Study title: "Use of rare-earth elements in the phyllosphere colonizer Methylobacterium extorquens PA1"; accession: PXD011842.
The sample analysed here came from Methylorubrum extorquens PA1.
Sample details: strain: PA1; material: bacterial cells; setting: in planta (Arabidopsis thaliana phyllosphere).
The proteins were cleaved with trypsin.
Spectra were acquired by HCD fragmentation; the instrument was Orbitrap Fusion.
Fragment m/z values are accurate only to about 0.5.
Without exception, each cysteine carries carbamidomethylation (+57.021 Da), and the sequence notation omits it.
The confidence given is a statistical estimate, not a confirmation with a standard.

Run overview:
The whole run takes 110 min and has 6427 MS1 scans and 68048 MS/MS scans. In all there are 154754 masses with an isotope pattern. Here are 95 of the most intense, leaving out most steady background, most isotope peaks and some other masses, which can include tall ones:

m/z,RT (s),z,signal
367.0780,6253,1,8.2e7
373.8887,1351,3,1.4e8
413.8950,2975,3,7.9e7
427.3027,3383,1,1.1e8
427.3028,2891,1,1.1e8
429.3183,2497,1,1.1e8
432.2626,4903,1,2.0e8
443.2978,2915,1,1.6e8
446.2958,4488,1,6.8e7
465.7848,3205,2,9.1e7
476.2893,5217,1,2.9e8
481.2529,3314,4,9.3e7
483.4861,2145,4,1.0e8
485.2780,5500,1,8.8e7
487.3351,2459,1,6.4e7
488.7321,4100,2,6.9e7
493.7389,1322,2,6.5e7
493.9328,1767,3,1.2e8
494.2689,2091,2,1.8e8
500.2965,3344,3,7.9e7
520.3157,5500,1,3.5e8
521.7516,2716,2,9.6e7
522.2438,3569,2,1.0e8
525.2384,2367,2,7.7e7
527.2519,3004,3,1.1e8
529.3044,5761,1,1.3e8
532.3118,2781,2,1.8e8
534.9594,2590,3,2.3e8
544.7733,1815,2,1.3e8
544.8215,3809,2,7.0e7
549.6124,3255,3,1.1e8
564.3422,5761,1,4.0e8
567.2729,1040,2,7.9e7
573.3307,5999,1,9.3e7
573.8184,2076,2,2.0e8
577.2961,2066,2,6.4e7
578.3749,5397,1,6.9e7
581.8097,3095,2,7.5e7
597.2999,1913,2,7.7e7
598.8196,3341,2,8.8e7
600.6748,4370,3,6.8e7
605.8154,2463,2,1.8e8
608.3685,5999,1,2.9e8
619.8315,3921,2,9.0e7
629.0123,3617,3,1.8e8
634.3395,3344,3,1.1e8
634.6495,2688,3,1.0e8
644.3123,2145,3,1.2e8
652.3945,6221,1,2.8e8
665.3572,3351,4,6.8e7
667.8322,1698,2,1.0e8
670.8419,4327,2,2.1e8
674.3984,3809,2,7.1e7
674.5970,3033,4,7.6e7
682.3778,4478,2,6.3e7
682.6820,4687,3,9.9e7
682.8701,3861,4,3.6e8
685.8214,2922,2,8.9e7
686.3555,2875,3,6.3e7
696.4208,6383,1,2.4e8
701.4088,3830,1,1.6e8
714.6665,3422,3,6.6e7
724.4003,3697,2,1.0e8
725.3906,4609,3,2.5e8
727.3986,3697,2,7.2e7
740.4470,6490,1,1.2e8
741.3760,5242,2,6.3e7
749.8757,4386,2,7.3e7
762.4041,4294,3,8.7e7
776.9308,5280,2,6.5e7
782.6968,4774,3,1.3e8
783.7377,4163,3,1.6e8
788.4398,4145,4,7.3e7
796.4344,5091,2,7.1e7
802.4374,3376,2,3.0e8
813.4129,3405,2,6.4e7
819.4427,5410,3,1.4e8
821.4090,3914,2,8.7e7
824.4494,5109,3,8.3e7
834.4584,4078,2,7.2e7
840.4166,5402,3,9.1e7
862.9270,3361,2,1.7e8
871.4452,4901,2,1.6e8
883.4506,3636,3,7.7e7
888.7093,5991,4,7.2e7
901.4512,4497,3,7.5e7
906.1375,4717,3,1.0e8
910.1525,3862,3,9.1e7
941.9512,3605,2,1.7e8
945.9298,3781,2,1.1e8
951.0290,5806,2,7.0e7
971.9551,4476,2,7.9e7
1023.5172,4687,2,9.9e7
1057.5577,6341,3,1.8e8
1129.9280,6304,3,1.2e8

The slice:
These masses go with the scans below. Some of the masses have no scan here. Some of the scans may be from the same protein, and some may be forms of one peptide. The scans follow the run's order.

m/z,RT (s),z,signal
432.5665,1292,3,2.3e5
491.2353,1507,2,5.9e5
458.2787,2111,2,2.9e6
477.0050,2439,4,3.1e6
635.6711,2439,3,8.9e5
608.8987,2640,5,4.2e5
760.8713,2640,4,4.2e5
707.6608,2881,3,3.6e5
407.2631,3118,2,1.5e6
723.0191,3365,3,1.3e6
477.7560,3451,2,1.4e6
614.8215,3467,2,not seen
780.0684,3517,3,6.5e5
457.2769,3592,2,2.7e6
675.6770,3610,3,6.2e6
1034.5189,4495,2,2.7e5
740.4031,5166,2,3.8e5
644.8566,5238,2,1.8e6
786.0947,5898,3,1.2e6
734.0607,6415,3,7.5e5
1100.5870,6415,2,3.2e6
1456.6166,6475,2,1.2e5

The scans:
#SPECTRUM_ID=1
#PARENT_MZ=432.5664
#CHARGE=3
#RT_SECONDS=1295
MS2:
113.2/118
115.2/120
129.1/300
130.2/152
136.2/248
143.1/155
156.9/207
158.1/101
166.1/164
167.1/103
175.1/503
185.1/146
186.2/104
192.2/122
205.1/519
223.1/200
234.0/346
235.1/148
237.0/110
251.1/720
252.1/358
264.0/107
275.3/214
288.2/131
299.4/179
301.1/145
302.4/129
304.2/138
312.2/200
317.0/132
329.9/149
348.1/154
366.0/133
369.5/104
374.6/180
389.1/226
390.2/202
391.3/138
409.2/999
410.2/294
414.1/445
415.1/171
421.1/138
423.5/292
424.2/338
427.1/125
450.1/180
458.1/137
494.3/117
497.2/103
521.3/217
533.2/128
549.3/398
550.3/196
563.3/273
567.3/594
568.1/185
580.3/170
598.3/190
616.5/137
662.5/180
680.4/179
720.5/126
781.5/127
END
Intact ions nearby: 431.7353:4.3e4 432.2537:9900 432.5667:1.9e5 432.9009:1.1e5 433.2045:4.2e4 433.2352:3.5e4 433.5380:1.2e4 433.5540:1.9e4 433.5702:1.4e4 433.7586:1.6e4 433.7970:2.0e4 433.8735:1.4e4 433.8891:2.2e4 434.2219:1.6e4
Ranked matches:
  LHYTTLGTPHR: 99%
Assigned peaks:
136.2: imm(Y)
175.1: y1
205.1: y3 2+
223.1: a2
251.1: b2
312.2: y2
409.2: y3
410.2: y3 iso1
414.1: b3
415.1: b3 iso1
497.2: b4-H2O
567.3: y5
568.1: y5 iso1
598.3: b5-H2O
680.4: y6
781.5: y7

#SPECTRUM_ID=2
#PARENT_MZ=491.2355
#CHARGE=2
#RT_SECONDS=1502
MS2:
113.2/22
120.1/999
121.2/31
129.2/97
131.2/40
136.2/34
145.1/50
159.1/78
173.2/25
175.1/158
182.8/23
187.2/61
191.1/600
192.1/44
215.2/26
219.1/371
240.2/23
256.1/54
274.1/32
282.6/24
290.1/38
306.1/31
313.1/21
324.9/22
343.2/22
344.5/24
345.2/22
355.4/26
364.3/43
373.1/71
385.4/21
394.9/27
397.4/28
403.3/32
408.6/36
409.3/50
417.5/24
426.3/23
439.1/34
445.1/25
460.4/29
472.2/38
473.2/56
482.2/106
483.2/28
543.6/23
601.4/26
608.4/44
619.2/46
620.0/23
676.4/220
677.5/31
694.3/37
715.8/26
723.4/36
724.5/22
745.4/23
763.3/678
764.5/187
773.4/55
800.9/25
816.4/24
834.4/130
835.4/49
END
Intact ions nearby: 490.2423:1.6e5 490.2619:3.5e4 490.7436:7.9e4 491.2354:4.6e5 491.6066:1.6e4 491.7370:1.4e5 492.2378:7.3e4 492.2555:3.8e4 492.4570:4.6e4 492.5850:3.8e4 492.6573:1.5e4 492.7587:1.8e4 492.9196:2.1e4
Ranked matches:
  FASGESLDR: 99%
Assigned peaks:
175.1: y1
191.1: a2
219.1: b2
306.1: b3
345.2: b4-H2O
403.3: y3
473.2: y4-NH3
482.2: precursor-H2O 2+
601.4: y5-H2O
676.4: y6
677.5: y6 iso1
745.4: y7-H2O
763.3: y7
764.5: y7 iso1
816.4: y8-H2O
834.4: y8
835.4: y8 iso1

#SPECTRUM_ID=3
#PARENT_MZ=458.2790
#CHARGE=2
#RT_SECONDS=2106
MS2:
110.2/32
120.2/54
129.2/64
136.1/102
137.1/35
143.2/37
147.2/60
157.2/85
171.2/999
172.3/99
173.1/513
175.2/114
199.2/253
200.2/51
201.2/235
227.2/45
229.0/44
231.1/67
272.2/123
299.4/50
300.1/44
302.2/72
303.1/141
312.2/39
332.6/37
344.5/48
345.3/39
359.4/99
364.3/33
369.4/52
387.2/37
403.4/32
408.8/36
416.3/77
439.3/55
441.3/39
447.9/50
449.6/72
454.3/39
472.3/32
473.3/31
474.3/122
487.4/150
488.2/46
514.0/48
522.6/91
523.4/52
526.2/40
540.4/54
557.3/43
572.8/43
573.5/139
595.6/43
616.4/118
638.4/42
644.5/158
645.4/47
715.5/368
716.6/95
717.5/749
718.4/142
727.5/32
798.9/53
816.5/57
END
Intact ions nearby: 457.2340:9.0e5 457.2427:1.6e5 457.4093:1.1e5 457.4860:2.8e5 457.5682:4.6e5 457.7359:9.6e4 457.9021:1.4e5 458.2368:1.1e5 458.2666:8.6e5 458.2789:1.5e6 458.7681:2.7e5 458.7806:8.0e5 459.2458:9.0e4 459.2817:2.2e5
Ranked matches:
  VVTEALGVK: 99%
Assigned peaks:
129.2: y1-H2O
147.2: y1
171.2: a2
199.2: b2
272.2: a3
303.1: y3
359.4: y7 2+
408.8: y8 2+
416.3: y4
472.3: a5
487.4: y5
488.2: y5 iso1
616.4: y6
717.5: y7
718.4: y7 iso1
816.5: y8

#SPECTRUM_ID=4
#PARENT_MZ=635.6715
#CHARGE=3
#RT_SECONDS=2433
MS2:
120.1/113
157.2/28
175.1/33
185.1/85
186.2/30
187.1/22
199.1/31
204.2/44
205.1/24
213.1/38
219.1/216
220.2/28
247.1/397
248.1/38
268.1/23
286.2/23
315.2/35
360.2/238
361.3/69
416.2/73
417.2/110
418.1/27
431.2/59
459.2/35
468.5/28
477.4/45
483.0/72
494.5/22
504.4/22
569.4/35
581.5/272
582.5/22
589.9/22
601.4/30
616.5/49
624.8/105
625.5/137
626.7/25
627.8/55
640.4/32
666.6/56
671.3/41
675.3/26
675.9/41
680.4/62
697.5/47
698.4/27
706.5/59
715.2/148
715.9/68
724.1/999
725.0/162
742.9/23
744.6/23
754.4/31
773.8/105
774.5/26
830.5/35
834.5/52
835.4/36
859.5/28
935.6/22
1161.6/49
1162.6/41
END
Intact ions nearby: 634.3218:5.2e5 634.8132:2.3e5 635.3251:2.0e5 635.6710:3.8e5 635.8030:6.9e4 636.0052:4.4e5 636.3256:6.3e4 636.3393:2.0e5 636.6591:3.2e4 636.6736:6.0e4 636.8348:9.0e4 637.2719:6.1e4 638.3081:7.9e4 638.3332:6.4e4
Ranked matches:
  FVLVPTSPETHGHQSLR: 99%
Assigned peaks:
120.1: imm(F)
175.1: y1
219.1: a2
247.1: b2
360.2: b3
361.3: b3 iso1
417.2: y11 3+
581.5: y10 2+
624.8: y11 2+
640.4: y5
675.3: y12 2+
697.5: y6
698.4: y6 iso1
715.2: y13-H2O 2+ or y13-NH3 2+
724.1: y13 2+
744.6: b7
773.8: y14 2+
834.5: y7
835.4: y7 iso1
935.6: y8
1161.6: y10
1162.6: y10 iso1

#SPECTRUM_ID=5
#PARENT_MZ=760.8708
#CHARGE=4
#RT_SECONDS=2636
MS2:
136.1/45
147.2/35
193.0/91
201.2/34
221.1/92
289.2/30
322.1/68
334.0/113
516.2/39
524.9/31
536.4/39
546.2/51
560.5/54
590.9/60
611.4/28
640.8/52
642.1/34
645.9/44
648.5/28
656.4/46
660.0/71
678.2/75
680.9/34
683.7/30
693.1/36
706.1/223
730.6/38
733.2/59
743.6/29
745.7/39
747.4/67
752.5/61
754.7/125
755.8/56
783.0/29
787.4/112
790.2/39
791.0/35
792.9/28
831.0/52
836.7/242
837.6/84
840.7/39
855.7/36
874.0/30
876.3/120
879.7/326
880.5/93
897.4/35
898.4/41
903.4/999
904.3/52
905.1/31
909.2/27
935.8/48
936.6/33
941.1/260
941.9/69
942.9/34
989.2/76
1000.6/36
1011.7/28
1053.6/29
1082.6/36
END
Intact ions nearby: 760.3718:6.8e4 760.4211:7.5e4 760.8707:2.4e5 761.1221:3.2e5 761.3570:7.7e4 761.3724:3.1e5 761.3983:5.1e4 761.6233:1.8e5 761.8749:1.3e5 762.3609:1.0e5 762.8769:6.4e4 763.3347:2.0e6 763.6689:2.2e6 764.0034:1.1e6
Ranked matches:
  GYLAEFVRQPEATTEKESSSERPEGSR: 90%
Assigned peaks:
136.1: imm(Y)
193.0: a2
221.1: b2
334.0: b3
754.7: y20 3+
787.4: y21 3+
836.7: y22 3+
876.3: y16 2+
879.7: y23 3+
903.4: y24 3+

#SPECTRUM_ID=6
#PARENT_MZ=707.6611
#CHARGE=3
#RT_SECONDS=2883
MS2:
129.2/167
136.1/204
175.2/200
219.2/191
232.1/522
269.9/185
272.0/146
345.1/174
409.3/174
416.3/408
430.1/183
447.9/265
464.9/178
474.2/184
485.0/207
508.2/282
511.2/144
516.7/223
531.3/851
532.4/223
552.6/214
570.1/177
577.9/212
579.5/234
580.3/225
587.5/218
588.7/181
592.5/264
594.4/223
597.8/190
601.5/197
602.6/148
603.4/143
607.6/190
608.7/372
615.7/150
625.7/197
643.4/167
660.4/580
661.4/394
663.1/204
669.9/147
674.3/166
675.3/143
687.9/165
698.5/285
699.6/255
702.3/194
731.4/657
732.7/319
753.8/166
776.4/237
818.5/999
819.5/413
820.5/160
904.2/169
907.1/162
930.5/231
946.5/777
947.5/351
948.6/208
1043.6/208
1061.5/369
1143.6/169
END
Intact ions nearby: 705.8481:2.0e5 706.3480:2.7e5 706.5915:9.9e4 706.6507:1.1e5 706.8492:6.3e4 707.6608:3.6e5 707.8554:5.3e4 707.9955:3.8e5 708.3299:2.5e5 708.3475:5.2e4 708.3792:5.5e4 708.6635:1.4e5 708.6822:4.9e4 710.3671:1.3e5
Ranked matches:
  TIHTYCGNLDGASAEDALGR: 99%
Assigned peaks:
136.1: imm(Y)
175.2: y1
232.1: y2
345.1: y3
416.3: y4
474.2: b8 2+ or y10 2+
531.3: y5
532.4: y5 iso1
579.5: b10-H2O 2+ or y12-NH3 2+
643.4: y6-NH3 or b12-H2O 2+
660.4: y6
674.3: y19 3+
731.4: y7
776.4: b6
818.5: y8
819.5: y8 iso1
930.5: b8-NH3
946.5: y10
1061.5: y11

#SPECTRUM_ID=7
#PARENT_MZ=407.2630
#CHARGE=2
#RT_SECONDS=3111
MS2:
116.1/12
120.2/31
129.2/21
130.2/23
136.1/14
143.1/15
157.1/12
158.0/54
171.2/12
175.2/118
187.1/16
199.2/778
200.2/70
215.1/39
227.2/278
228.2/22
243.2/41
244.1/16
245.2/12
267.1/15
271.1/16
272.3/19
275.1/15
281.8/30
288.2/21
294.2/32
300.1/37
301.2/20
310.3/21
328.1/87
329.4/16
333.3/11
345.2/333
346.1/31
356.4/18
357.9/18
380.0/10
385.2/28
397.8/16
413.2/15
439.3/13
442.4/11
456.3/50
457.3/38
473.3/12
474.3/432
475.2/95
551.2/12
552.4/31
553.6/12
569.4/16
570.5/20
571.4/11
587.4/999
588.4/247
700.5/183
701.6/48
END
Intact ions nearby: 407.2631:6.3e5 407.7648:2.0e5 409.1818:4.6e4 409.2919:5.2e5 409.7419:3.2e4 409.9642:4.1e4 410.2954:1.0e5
Ranked matches:
  LLIEGIR: 50%
  LILEGLR: 50%
Assigned peaks (first sequence):
158.0: y1-NH3
175.2: y1
199.2: a2
227.2: b2
288.2: y2
294.2: y5 2+
328.1: y3-NH3
345.2: y3
456.3: y4-H2O
474.3: y4
475.2: y4 iso1
587.4: y5
588.4: y5 iso1
700.5: y6
701.6: y6 iso1

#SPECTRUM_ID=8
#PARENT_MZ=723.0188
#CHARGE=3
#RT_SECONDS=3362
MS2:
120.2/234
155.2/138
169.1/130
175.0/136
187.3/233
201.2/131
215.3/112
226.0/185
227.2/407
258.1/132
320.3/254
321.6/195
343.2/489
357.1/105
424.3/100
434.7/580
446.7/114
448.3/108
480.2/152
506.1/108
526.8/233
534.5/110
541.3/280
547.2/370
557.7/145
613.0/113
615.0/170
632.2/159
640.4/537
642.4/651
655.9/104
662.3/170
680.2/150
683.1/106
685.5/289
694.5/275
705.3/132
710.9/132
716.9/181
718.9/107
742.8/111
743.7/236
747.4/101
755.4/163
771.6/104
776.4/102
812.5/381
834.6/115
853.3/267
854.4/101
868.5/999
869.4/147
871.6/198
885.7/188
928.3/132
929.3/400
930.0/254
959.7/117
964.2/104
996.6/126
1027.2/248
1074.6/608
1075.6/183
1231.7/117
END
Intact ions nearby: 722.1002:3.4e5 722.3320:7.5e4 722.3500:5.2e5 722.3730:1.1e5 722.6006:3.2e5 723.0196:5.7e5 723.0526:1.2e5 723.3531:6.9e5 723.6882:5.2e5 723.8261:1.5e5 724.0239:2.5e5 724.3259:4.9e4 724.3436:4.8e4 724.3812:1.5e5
Ranked matches:
  RVDAVVDGFDPGAPEPSDPAR: 99%
Assigned peaks:
120.2: imm(F)
343.2: y3
424.3: b4-H2O
434.7: y8 2+
541.3: b5
547.2: y11 2+
615.0: b12 2+
640.4: b6
642.4: y6
755.4: b7 or y15-H2O 2+
812.5: b8
868.5: y8
869.4: y8 iso1
959.7: b9
996.6: y10
1074.6: b10
1075.6: b10 iso1

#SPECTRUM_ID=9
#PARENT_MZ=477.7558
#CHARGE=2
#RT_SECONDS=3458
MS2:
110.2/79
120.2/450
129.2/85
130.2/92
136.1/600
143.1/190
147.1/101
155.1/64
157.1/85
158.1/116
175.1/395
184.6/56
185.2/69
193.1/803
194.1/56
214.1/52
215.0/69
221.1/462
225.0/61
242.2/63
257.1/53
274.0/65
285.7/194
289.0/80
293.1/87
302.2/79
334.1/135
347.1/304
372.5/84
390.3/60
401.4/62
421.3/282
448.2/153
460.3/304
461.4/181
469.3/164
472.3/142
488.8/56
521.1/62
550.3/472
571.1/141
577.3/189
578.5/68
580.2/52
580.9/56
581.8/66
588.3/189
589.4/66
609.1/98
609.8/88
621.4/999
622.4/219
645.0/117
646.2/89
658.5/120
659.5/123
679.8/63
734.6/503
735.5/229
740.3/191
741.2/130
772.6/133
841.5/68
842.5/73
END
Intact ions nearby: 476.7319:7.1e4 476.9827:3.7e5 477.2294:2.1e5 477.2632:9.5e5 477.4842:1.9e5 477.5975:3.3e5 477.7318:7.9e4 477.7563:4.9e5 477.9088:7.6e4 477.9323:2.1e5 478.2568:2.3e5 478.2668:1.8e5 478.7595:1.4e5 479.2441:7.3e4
Ranked matches:
  GYLAEFVR: 99%
Assigned peaks:
120.2: imm(F)
136.1: imm(Y)
157.1: y1-H2O
158.1: y1-NH3
175.1: y1
193.1: a2
221.1: b2
257.1: y2-NH3
302.2: y5-H2O 2+
334.1: b3
421.3: y3
550.3: y4
621.4: y5
622.4: y5 iso1
734.6: y6
735.5: y6 iso1

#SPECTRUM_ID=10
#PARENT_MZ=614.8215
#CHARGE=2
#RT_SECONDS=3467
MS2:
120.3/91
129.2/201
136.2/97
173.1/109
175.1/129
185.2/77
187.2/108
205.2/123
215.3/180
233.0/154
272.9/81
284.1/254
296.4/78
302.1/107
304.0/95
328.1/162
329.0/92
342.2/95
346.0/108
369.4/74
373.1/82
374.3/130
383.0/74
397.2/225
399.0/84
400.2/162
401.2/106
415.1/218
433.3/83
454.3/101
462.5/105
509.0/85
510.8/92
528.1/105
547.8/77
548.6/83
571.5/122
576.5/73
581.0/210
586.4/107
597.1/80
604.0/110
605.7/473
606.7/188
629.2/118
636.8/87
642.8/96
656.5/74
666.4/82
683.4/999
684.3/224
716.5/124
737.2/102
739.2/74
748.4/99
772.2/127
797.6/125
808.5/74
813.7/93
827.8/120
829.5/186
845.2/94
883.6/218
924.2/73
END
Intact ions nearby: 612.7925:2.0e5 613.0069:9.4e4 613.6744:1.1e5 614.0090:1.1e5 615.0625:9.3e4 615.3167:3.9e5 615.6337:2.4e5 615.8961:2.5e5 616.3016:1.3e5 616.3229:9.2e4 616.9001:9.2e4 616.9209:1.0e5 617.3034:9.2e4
Ranked matches:
  MTISLPGEPGAR: 99%
Assigned peaks:
175.1: y1
205.2: a2
233.0: b2
328.1: b3-H2O
342.2: y7 2+
399.0: y8 2+
400.2: y4
415.1: b4-H2O
433.3: b4
586.4: y6
605.7: precursor-H2O 2+
666.4: y7-NH3
683.4: y7
684.3: y7 iso1
829.5: b8
883.6: y9

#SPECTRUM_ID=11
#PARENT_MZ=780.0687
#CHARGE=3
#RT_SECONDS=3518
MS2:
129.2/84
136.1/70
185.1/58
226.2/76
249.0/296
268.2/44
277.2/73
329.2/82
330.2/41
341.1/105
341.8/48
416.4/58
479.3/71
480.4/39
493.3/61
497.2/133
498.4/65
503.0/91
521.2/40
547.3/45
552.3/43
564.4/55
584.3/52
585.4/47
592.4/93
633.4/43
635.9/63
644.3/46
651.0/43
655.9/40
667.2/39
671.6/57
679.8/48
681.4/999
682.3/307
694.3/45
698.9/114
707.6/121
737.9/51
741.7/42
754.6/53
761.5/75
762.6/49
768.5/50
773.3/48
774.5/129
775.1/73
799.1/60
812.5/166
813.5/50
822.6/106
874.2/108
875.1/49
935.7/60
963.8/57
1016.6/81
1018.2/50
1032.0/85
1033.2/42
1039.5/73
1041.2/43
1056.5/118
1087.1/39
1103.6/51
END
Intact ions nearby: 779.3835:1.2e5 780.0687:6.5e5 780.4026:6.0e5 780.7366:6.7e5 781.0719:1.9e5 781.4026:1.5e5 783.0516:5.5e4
Ranked matches:
  YITDVPKPAEGAGGGLMPSPAPGR: 90%
Assigned peaks:
249.0: y5 2+ or a2
277.2: b2
329.2: y3
341.1: y7 2+
479.3: y5-H2O
493.3: b4
497.2: y5
592.4: b5
681.4: y7
682.3: y7 iso1
707.6: b15 2+
761.5: y17 2+
812.5: y8
813.5: y8 iso1
874.2: y19 2+
1032.0: y22 2+
1039.5: y11

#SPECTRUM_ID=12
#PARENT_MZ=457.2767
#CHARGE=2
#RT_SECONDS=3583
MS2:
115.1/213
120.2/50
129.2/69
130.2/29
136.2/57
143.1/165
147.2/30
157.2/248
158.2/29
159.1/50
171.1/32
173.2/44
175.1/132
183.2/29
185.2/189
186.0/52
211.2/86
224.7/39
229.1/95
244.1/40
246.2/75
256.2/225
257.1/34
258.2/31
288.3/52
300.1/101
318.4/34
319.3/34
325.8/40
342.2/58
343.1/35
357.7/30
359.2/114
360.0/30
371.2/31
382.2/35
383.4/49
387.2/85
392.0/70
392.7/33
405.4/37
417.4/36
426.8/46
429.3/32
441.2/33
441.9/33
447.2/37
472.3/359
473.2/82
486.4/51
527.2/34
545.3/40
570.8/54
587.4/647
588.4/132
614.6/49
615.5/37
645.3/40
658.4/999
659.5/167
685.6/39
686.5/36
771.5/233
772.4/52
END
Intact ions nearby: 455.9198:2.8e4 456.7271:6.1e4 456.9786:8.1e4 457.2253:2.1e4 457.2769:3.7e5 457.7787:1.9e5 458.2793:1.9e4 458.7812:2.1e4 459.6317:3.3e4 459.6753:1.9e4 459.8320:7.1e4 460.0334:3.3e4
Ranked matches:
  AAIADLLAR: 99%
Assigned peaks:
115.1: a2
143.1: b2
157.2: y1-H2O
175.1: y1
229.1: y2-NH3
246.2: y2
256.2: b3
359.2: y3
360.0: y3 iso1
472.3: y4
473.2: y4 iso1
587.4: y5
588.4: y5 iso1
658.4: y6
659.5: y6 iso1
771.5: y7
772.4: y7 iso1

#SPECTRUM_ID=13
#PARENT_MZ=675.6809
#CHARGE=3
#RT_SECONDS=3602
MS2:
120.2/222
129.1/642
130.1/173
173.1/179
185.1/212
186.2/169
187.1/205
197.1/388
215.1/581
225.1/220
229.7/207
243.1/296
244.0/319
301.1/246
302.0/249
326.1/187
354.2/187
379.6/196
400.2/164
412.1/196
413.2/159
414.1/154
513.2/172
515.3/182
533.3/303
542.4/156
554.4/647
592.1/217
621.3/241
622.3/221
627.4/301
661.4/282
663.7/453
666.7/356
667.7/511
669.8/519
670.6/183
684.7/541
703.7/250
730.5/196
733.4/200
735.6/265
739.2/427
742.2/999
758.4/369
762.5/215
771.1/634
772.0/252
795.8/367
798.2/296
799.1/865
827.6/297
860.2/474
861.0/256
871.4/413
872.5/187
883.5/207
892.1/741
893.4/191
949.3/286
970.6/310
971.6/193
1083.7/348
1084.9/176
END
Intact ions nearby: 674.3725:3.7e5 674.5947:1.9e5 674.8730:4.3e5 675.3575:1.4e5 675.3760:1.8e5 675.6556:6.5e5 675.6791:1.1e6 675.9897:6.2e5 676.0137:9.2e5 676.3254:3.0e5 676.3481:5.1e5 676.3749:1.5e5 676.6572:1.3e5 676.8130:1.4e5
Ranked matches:
  GADGEIDNAVLVLHGTTGTGK: 99%
Assigned peaks:
129.1: b2 or y1-H2O
187.1: y2-NH3
244.0: b3
301.1: b4
515.3: a6
542.4: y11 2+
592.1: y12 2+
621.3: y7
627.4: y13 2+
669.8: precursor-H2O 3+
684.7: y14 2+
742.2: y15 2+
758.4: y8
871.4: y9
872.5: y9 iso1
949.3: y19 2+
970.6: y10
971.6: y10 iso1
1083.7: y11
1084.9: y11 iso1

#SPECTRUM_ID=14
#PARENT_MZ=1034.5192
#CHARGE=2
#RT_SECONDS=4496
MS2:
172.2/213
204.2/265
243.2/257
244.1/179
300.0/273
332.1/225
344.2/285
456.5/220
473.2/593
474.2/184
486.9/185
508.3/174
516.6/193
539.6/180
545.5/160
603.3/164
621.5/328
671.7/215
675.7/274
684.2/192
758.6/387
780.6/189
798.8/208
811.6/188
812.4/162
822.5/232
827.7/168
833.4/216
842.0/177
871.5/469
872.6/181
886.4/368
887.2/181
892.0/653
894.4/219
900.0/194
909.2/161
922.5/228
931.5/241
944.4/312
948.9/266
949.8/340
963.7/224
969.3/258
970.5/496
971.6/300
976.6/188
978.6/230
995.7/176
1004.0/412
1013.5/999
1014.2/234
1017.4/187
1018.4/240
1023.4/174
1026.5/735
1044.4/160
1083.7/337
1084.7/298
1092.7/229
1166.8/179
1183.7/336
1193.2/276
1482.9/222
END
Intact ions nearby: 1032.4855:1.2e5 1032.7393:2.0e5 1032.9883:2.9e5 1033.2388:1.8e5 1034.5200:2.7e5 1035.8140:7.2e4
Relative to scan 13, the neutral mass is about 43.00 Da heavier. Recurring here: scan 13's y7, y8, y9, y10 and y11. Moved by the same mass: scan 13's b4 to 344.2.
Ranked matches:
  [Carbamyl]-GADGEIDNAVLVLHGTTGTGK: 90%
Assigned peaks:
172.2: b2
204.2: y2
344.2: b4
473.2: b5
474.2: b5 iso1
603.3: y7-H2O
621.5: y7
758.6: y8
871.5: y9
872.6: y9 iso1
886.4: b9
887.2: b9 iso1
970.5: y10
971.6: y10 iso1
1026.5: precursor-NH3 2+
1083.7: y11
1482.9: y15

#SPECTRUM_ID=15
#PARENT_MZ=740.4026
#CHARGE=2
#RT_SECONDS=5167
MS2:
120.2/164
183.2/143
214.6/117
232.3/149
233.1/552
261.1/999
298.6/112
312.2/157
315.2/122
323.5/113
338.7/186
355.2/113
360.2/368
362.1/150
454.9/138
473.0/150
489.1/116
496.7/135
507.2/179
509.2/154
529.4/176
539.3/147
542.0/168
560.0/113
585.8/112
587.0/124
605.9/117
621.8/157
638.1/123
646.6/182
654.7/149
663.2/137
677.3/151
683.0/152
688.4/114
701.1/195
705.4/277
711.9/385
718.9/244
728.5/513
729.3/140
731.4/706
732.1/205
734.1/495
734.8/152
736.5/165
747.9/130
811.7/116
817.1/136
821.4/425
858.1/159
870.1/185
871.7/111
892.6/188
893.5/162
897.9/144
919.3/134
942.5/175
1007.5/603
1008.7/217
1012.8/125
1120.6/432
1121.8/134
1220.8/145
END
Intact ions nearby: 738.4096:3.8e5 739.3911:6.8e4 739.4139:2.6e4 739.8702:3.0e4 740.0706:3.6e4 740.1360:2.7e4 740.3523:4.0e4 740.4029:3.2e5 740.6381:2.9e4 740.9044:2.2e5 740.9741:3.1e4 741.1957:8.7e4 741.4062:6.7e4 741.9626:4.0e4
Ranked matches:
  LFVIDAGSGLGAFGR: 99%
Assigned peaks:
120.2: imm(F)
233.1: a2
261.1: b2
360.2: b3
507.2: y5
677.3: y7
688.4: a7
731.4: precursor-H2O 2+
821.4: y9
892.6: y10
1007.5: y11
1008.7: y11 iso1
1120.6: y12
1121.8: y12 iso1

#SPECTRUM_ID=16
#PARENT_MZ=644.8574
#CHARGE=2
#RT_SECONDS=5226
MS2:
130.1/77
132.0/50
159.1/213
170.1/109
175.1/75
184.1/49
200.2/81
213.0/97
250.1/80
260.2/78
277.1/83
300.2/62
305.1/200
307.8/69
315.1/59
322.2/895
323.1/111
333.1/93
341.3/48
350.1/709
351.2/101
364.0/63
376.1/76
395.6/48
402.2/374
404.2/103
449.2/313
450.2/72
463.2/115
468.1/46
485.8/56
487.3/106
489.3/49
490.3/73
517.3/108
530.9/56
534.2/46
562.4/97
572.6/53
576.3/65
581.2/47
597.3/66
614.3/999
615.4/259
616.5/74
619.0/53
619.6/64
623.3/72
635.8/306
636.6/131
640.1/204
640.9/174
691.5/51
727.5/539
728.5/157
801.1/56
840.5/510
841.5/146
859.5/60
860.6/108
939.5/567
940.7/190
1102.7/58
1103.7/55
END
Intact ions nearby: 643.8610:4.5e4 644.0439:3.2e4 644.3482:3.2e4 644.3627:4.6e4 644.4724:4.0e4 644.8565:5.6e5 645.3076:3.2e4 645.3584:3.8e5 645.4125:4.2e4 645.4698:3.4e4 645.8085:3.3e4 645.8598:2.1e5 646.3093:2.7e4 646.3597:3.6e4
Ranked matches:
  WYVILPDGLGR: 99%
Assigned peaks:
175.1: y1
250.1: y5-H2O 2+
307.8: y6 2+
322.2: a2
333.1: b2-NH3
350.1: b2
351.2: b2 iso1
402.2: y4
449.2: b3
450.2: b3 iso1
517.3: y5
534.2: a4
562.4: b4
597.3: y6-NH3
614.3: y6
615.4: y6 iso1
635.8: precursor-H2O 2+
727.5: y7
728.5: y7 iso1
840.5: y8
841.5: y8 iso1
859.5: a7
939.5: y9
940.7: y9 iso1
1102.7: y10

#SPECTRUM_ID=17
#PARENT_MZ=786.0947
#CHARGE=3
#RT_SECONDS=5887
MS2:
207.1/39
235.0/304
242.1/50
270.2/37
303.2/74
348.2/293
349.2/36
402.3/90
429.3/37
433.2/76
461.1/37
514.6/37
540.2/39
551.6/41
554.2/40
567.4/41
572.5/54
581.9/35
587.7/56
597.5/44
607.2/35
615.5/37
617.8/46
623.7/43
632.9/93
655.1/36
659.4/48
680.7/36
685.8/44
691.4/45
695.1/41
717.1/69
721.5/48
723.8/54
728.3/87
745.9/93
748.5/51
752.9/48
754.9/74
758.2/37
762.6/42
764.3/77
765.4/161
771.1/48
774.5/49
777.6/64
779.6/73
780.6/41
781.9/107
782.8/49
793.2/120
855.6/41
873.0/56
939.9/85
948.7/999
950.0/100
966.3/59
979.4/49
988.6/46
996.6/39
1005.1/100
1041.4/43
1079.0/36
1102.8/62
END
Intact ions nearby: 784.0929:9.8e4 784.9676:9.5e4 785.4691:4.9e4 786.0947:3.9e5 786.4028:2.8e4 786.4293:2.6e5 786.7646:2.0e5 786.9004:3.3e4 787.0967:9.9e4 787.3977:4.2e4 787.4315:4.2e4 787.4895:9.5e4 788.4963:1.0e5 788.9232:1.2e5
Ranked matches:
  SFLIPTLGPELFGEGAPLDARR: 90%
Assigned peaks:
207.1: a2
235.0: b2
348.2: b3
402.3: y3
461.1: b4
632.9: y18 3+
659.4: b6
793.2: y15 2+
855.6: y8
939.9: y18-H2O 2+ or y18-NH3 2+
948.7: y18 2+
1005.1: y19 2+
1041.4: y10

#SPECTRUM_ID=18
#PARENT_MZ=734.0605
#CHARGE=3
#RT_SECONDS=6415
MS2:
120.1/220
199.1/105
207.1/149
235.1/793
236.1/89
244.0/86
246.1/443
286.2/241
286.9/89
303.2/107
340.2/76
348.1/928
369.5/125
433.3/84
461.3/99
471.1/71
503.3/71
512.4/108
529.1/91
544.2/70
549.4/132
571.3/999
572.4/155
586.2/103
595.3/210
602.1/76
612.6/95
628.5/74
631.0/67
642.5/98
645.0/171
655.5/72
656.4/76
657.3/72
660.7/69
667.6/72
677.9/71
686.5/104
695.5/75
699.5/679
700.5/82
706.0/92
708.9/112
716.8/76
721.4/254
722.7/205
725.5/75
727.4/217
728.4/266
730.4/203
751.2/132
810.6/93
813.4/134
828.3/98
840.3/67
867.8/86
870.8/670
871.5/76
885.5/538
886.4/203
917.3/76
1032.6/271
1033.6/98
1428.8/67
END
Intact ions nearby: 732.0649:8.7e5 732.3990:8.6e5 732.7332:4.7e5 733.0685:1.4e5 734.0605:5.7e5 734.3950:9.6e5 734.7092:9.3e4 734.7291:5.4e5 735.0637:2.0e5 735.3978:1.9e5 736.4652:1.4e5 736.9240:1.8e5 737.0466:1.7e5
Against scan 17, this peptide measures about 156.10 Da lighter. Recurring here: scan 17's b2, b3 and b4. Shifted by that mass, divided by the ion's charge: that scan's y3 to 246.1 (y2 here), y8 to 699.5 (y7 here), y10 to 885.5 (y9 here), y18 2+ to 870.8 (y17 2+ here).
Ranked matches:
  SFLIPTLGPELFGEGAPLDAR: 99%
Assigned peaks:
120.1: imm(F)
207.1: a2
235.1: b2
246.1: y2
286.2: y5 2+
348.1: b3
433.3: a4
461.3: b4
571.3: y5
572.4: y5 iso1
642.5: y6
686.5: y13 2+
699.5: y7
700.5: y7 iso1
706.0: y14-H2O 2+
728.4: precursor-H2O 3+
828.3: y8
870.8: y17 2+
885.5: y9
886.4: y9 iso1
1032.6: y10
1033.6: y10 iso1
1428.8: y14

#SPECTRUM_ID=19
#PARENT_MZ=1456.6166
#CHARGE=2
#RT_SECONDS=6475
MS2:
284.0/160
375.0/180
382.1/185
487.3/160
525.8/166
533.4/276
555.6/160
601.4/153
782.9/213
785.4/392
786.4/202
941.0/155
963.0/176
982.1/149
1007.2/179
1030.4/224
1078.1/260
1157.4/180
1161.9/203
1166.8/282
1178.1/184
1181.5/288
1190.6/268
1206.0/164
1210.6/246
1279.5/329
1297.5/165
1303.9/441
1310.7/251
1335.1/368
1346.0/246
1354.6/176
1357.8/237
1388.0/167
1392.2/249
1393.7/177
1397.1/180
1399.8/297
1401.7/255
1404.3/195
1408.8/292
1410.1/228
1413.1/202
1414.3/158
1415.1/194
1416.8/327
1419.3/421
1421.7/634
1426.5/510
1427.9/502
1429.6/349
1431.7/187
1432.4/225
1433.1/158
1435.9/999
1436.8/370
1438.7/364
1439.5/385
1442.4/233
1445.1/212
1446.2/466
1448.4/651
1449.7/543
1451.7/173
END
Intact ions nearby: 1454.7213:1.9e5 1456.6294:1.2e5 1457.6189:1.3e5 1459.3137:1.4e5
Ranked matches:
  ADANDWLYWFDSSYDYDPSPDLEK: 55%
Assigned peaks:
487.3: b5 or y4-NH3
601.4: y5
785.4: y7
1448.4: precursor-NH3 2+

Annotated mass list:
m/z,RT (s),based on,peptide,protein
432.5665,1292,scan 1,LHYTTLGTPHR,Putative hydrolase (A0A1P8QPI9)
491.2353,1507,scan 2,FASGESLDR,Putative hydrolase (A0A1P8QPI9)
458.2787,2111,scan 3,VVTEALGVK,Putative hydrolase (A0A1P8QPI9)
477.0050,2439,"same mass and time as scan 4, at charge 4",FVLVPTSPETHGHQSLR,Putative hydrolase (A0A1P8QPI9)
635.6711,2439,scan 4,FVLVPTSPETHGHQSLR,Putative hydrolase (A0A1P8QPI9)
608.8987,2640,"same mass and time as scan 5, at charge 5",GYLAEFVRQPEATTEKESSSERPEGSR,Putative hydrolase (A0A1P8QPI9)
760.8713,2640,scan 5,GYLAEFVRQPEATTEKESSSERPEGSR,Putative hydrolase (A0A1P8QPI9)
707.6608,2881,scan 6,TIHTYCGNLDGASAEDALGR,MBL fold metallo-hydrolase (A0A1S1P440)
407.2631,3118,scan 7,LLIEGIR (I or L uncertain),Putative hydrolase (A0A1P8QPI9)
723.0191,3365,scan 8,RVDAVVDGFDPGAPEPSDPAR,Uncharacterized protein (A0AAX3WA50)
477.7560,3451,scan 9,GYLAEFVR,Putative hydrolase (A0A1P8QPI9)
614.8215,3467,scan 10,MTISLPGEPGAR,Cellulose biosynthesis protein BcsN (A0A2N9AVL6)
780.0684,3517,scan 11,YITDVPKPAEGAGGGLMPSPAPGR,Cellulose biosynthesis protein BcsN (A0A2N9AVL6)
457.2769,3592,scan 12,AAIADLLAR,Uncharacterized protein (A0AAX3WA50)
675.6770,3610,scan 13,GADGEIDNAVLVLHGTTGTGK,Putative hydrolase (A0A1P8QPI9)
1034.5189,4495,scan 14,[Carbamyl]-GADGEIDNAVLVLHGTTGTGK,Putative hydrolase (A0A1P8QPI9)
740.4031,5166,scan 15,LFVIDAGSGLGAFGR,MBL fold metallo-hydrolase (A0A1S1P440)
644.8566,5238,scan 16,WYVILPDGLGR,Putative hydrolase (A0A1P8QPI9)
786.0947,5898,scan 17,SFLIPTLGPELFGEGAPLDARR,Putative hydrolase (A0A1P8QPI9)
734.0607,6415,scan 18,SFLIPTLGPELFGEGAPLDAR,Putative hydrolase (A0A1P8QPI9)
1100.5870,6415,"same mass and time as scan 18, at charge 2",SFLIPTLGPELFGEGAPLDAR,Putative hydrolase (A0A1P8QPI9)
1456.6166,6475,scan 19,ADANDWLYWFDSSYDYDPSPDLEK (uncertain),"Putative hydrolase (A0A1P8QPI9), if the peptide is right"

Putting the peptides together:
- Scans 1, 2, 3, 4, 5, 7, 9, 13, 14, 16, 17 and 18: 11 peptides of Putative hydrolase (TK0001_1400, A0A1P8QPI9, Methylorubrum extorquens). These scans cover residues 54-62, 65-129, 158-166, 215-221, 338-354 and 361-387 of its 387 residues. Scan 19 may belong here too.
- Scans 6 and 15: 2 peptides of MBL fold metallo-hydrolase (BK022_16430, A0A1S1P440, Methylorubrum extorquens). These scans cover residues 48-62 and 100-119 of its 301 residues.
- Scans 8 and 12: 2 peptides of Uncharacterized protein (KEC54_15285, A0AAX3WA50, Methylorubrum extorquens). These scans cover residues 9-17 and 32-52 of its 90 residues.
- Scans 10 and 11: 2 peptides of Cellulose biosynthesis protein BcsN (TK0001_4695, A0A2N9AVL6, Methylorubrum extorquens). These scans cover residues 185-196 and 290-313 of its 337 residues.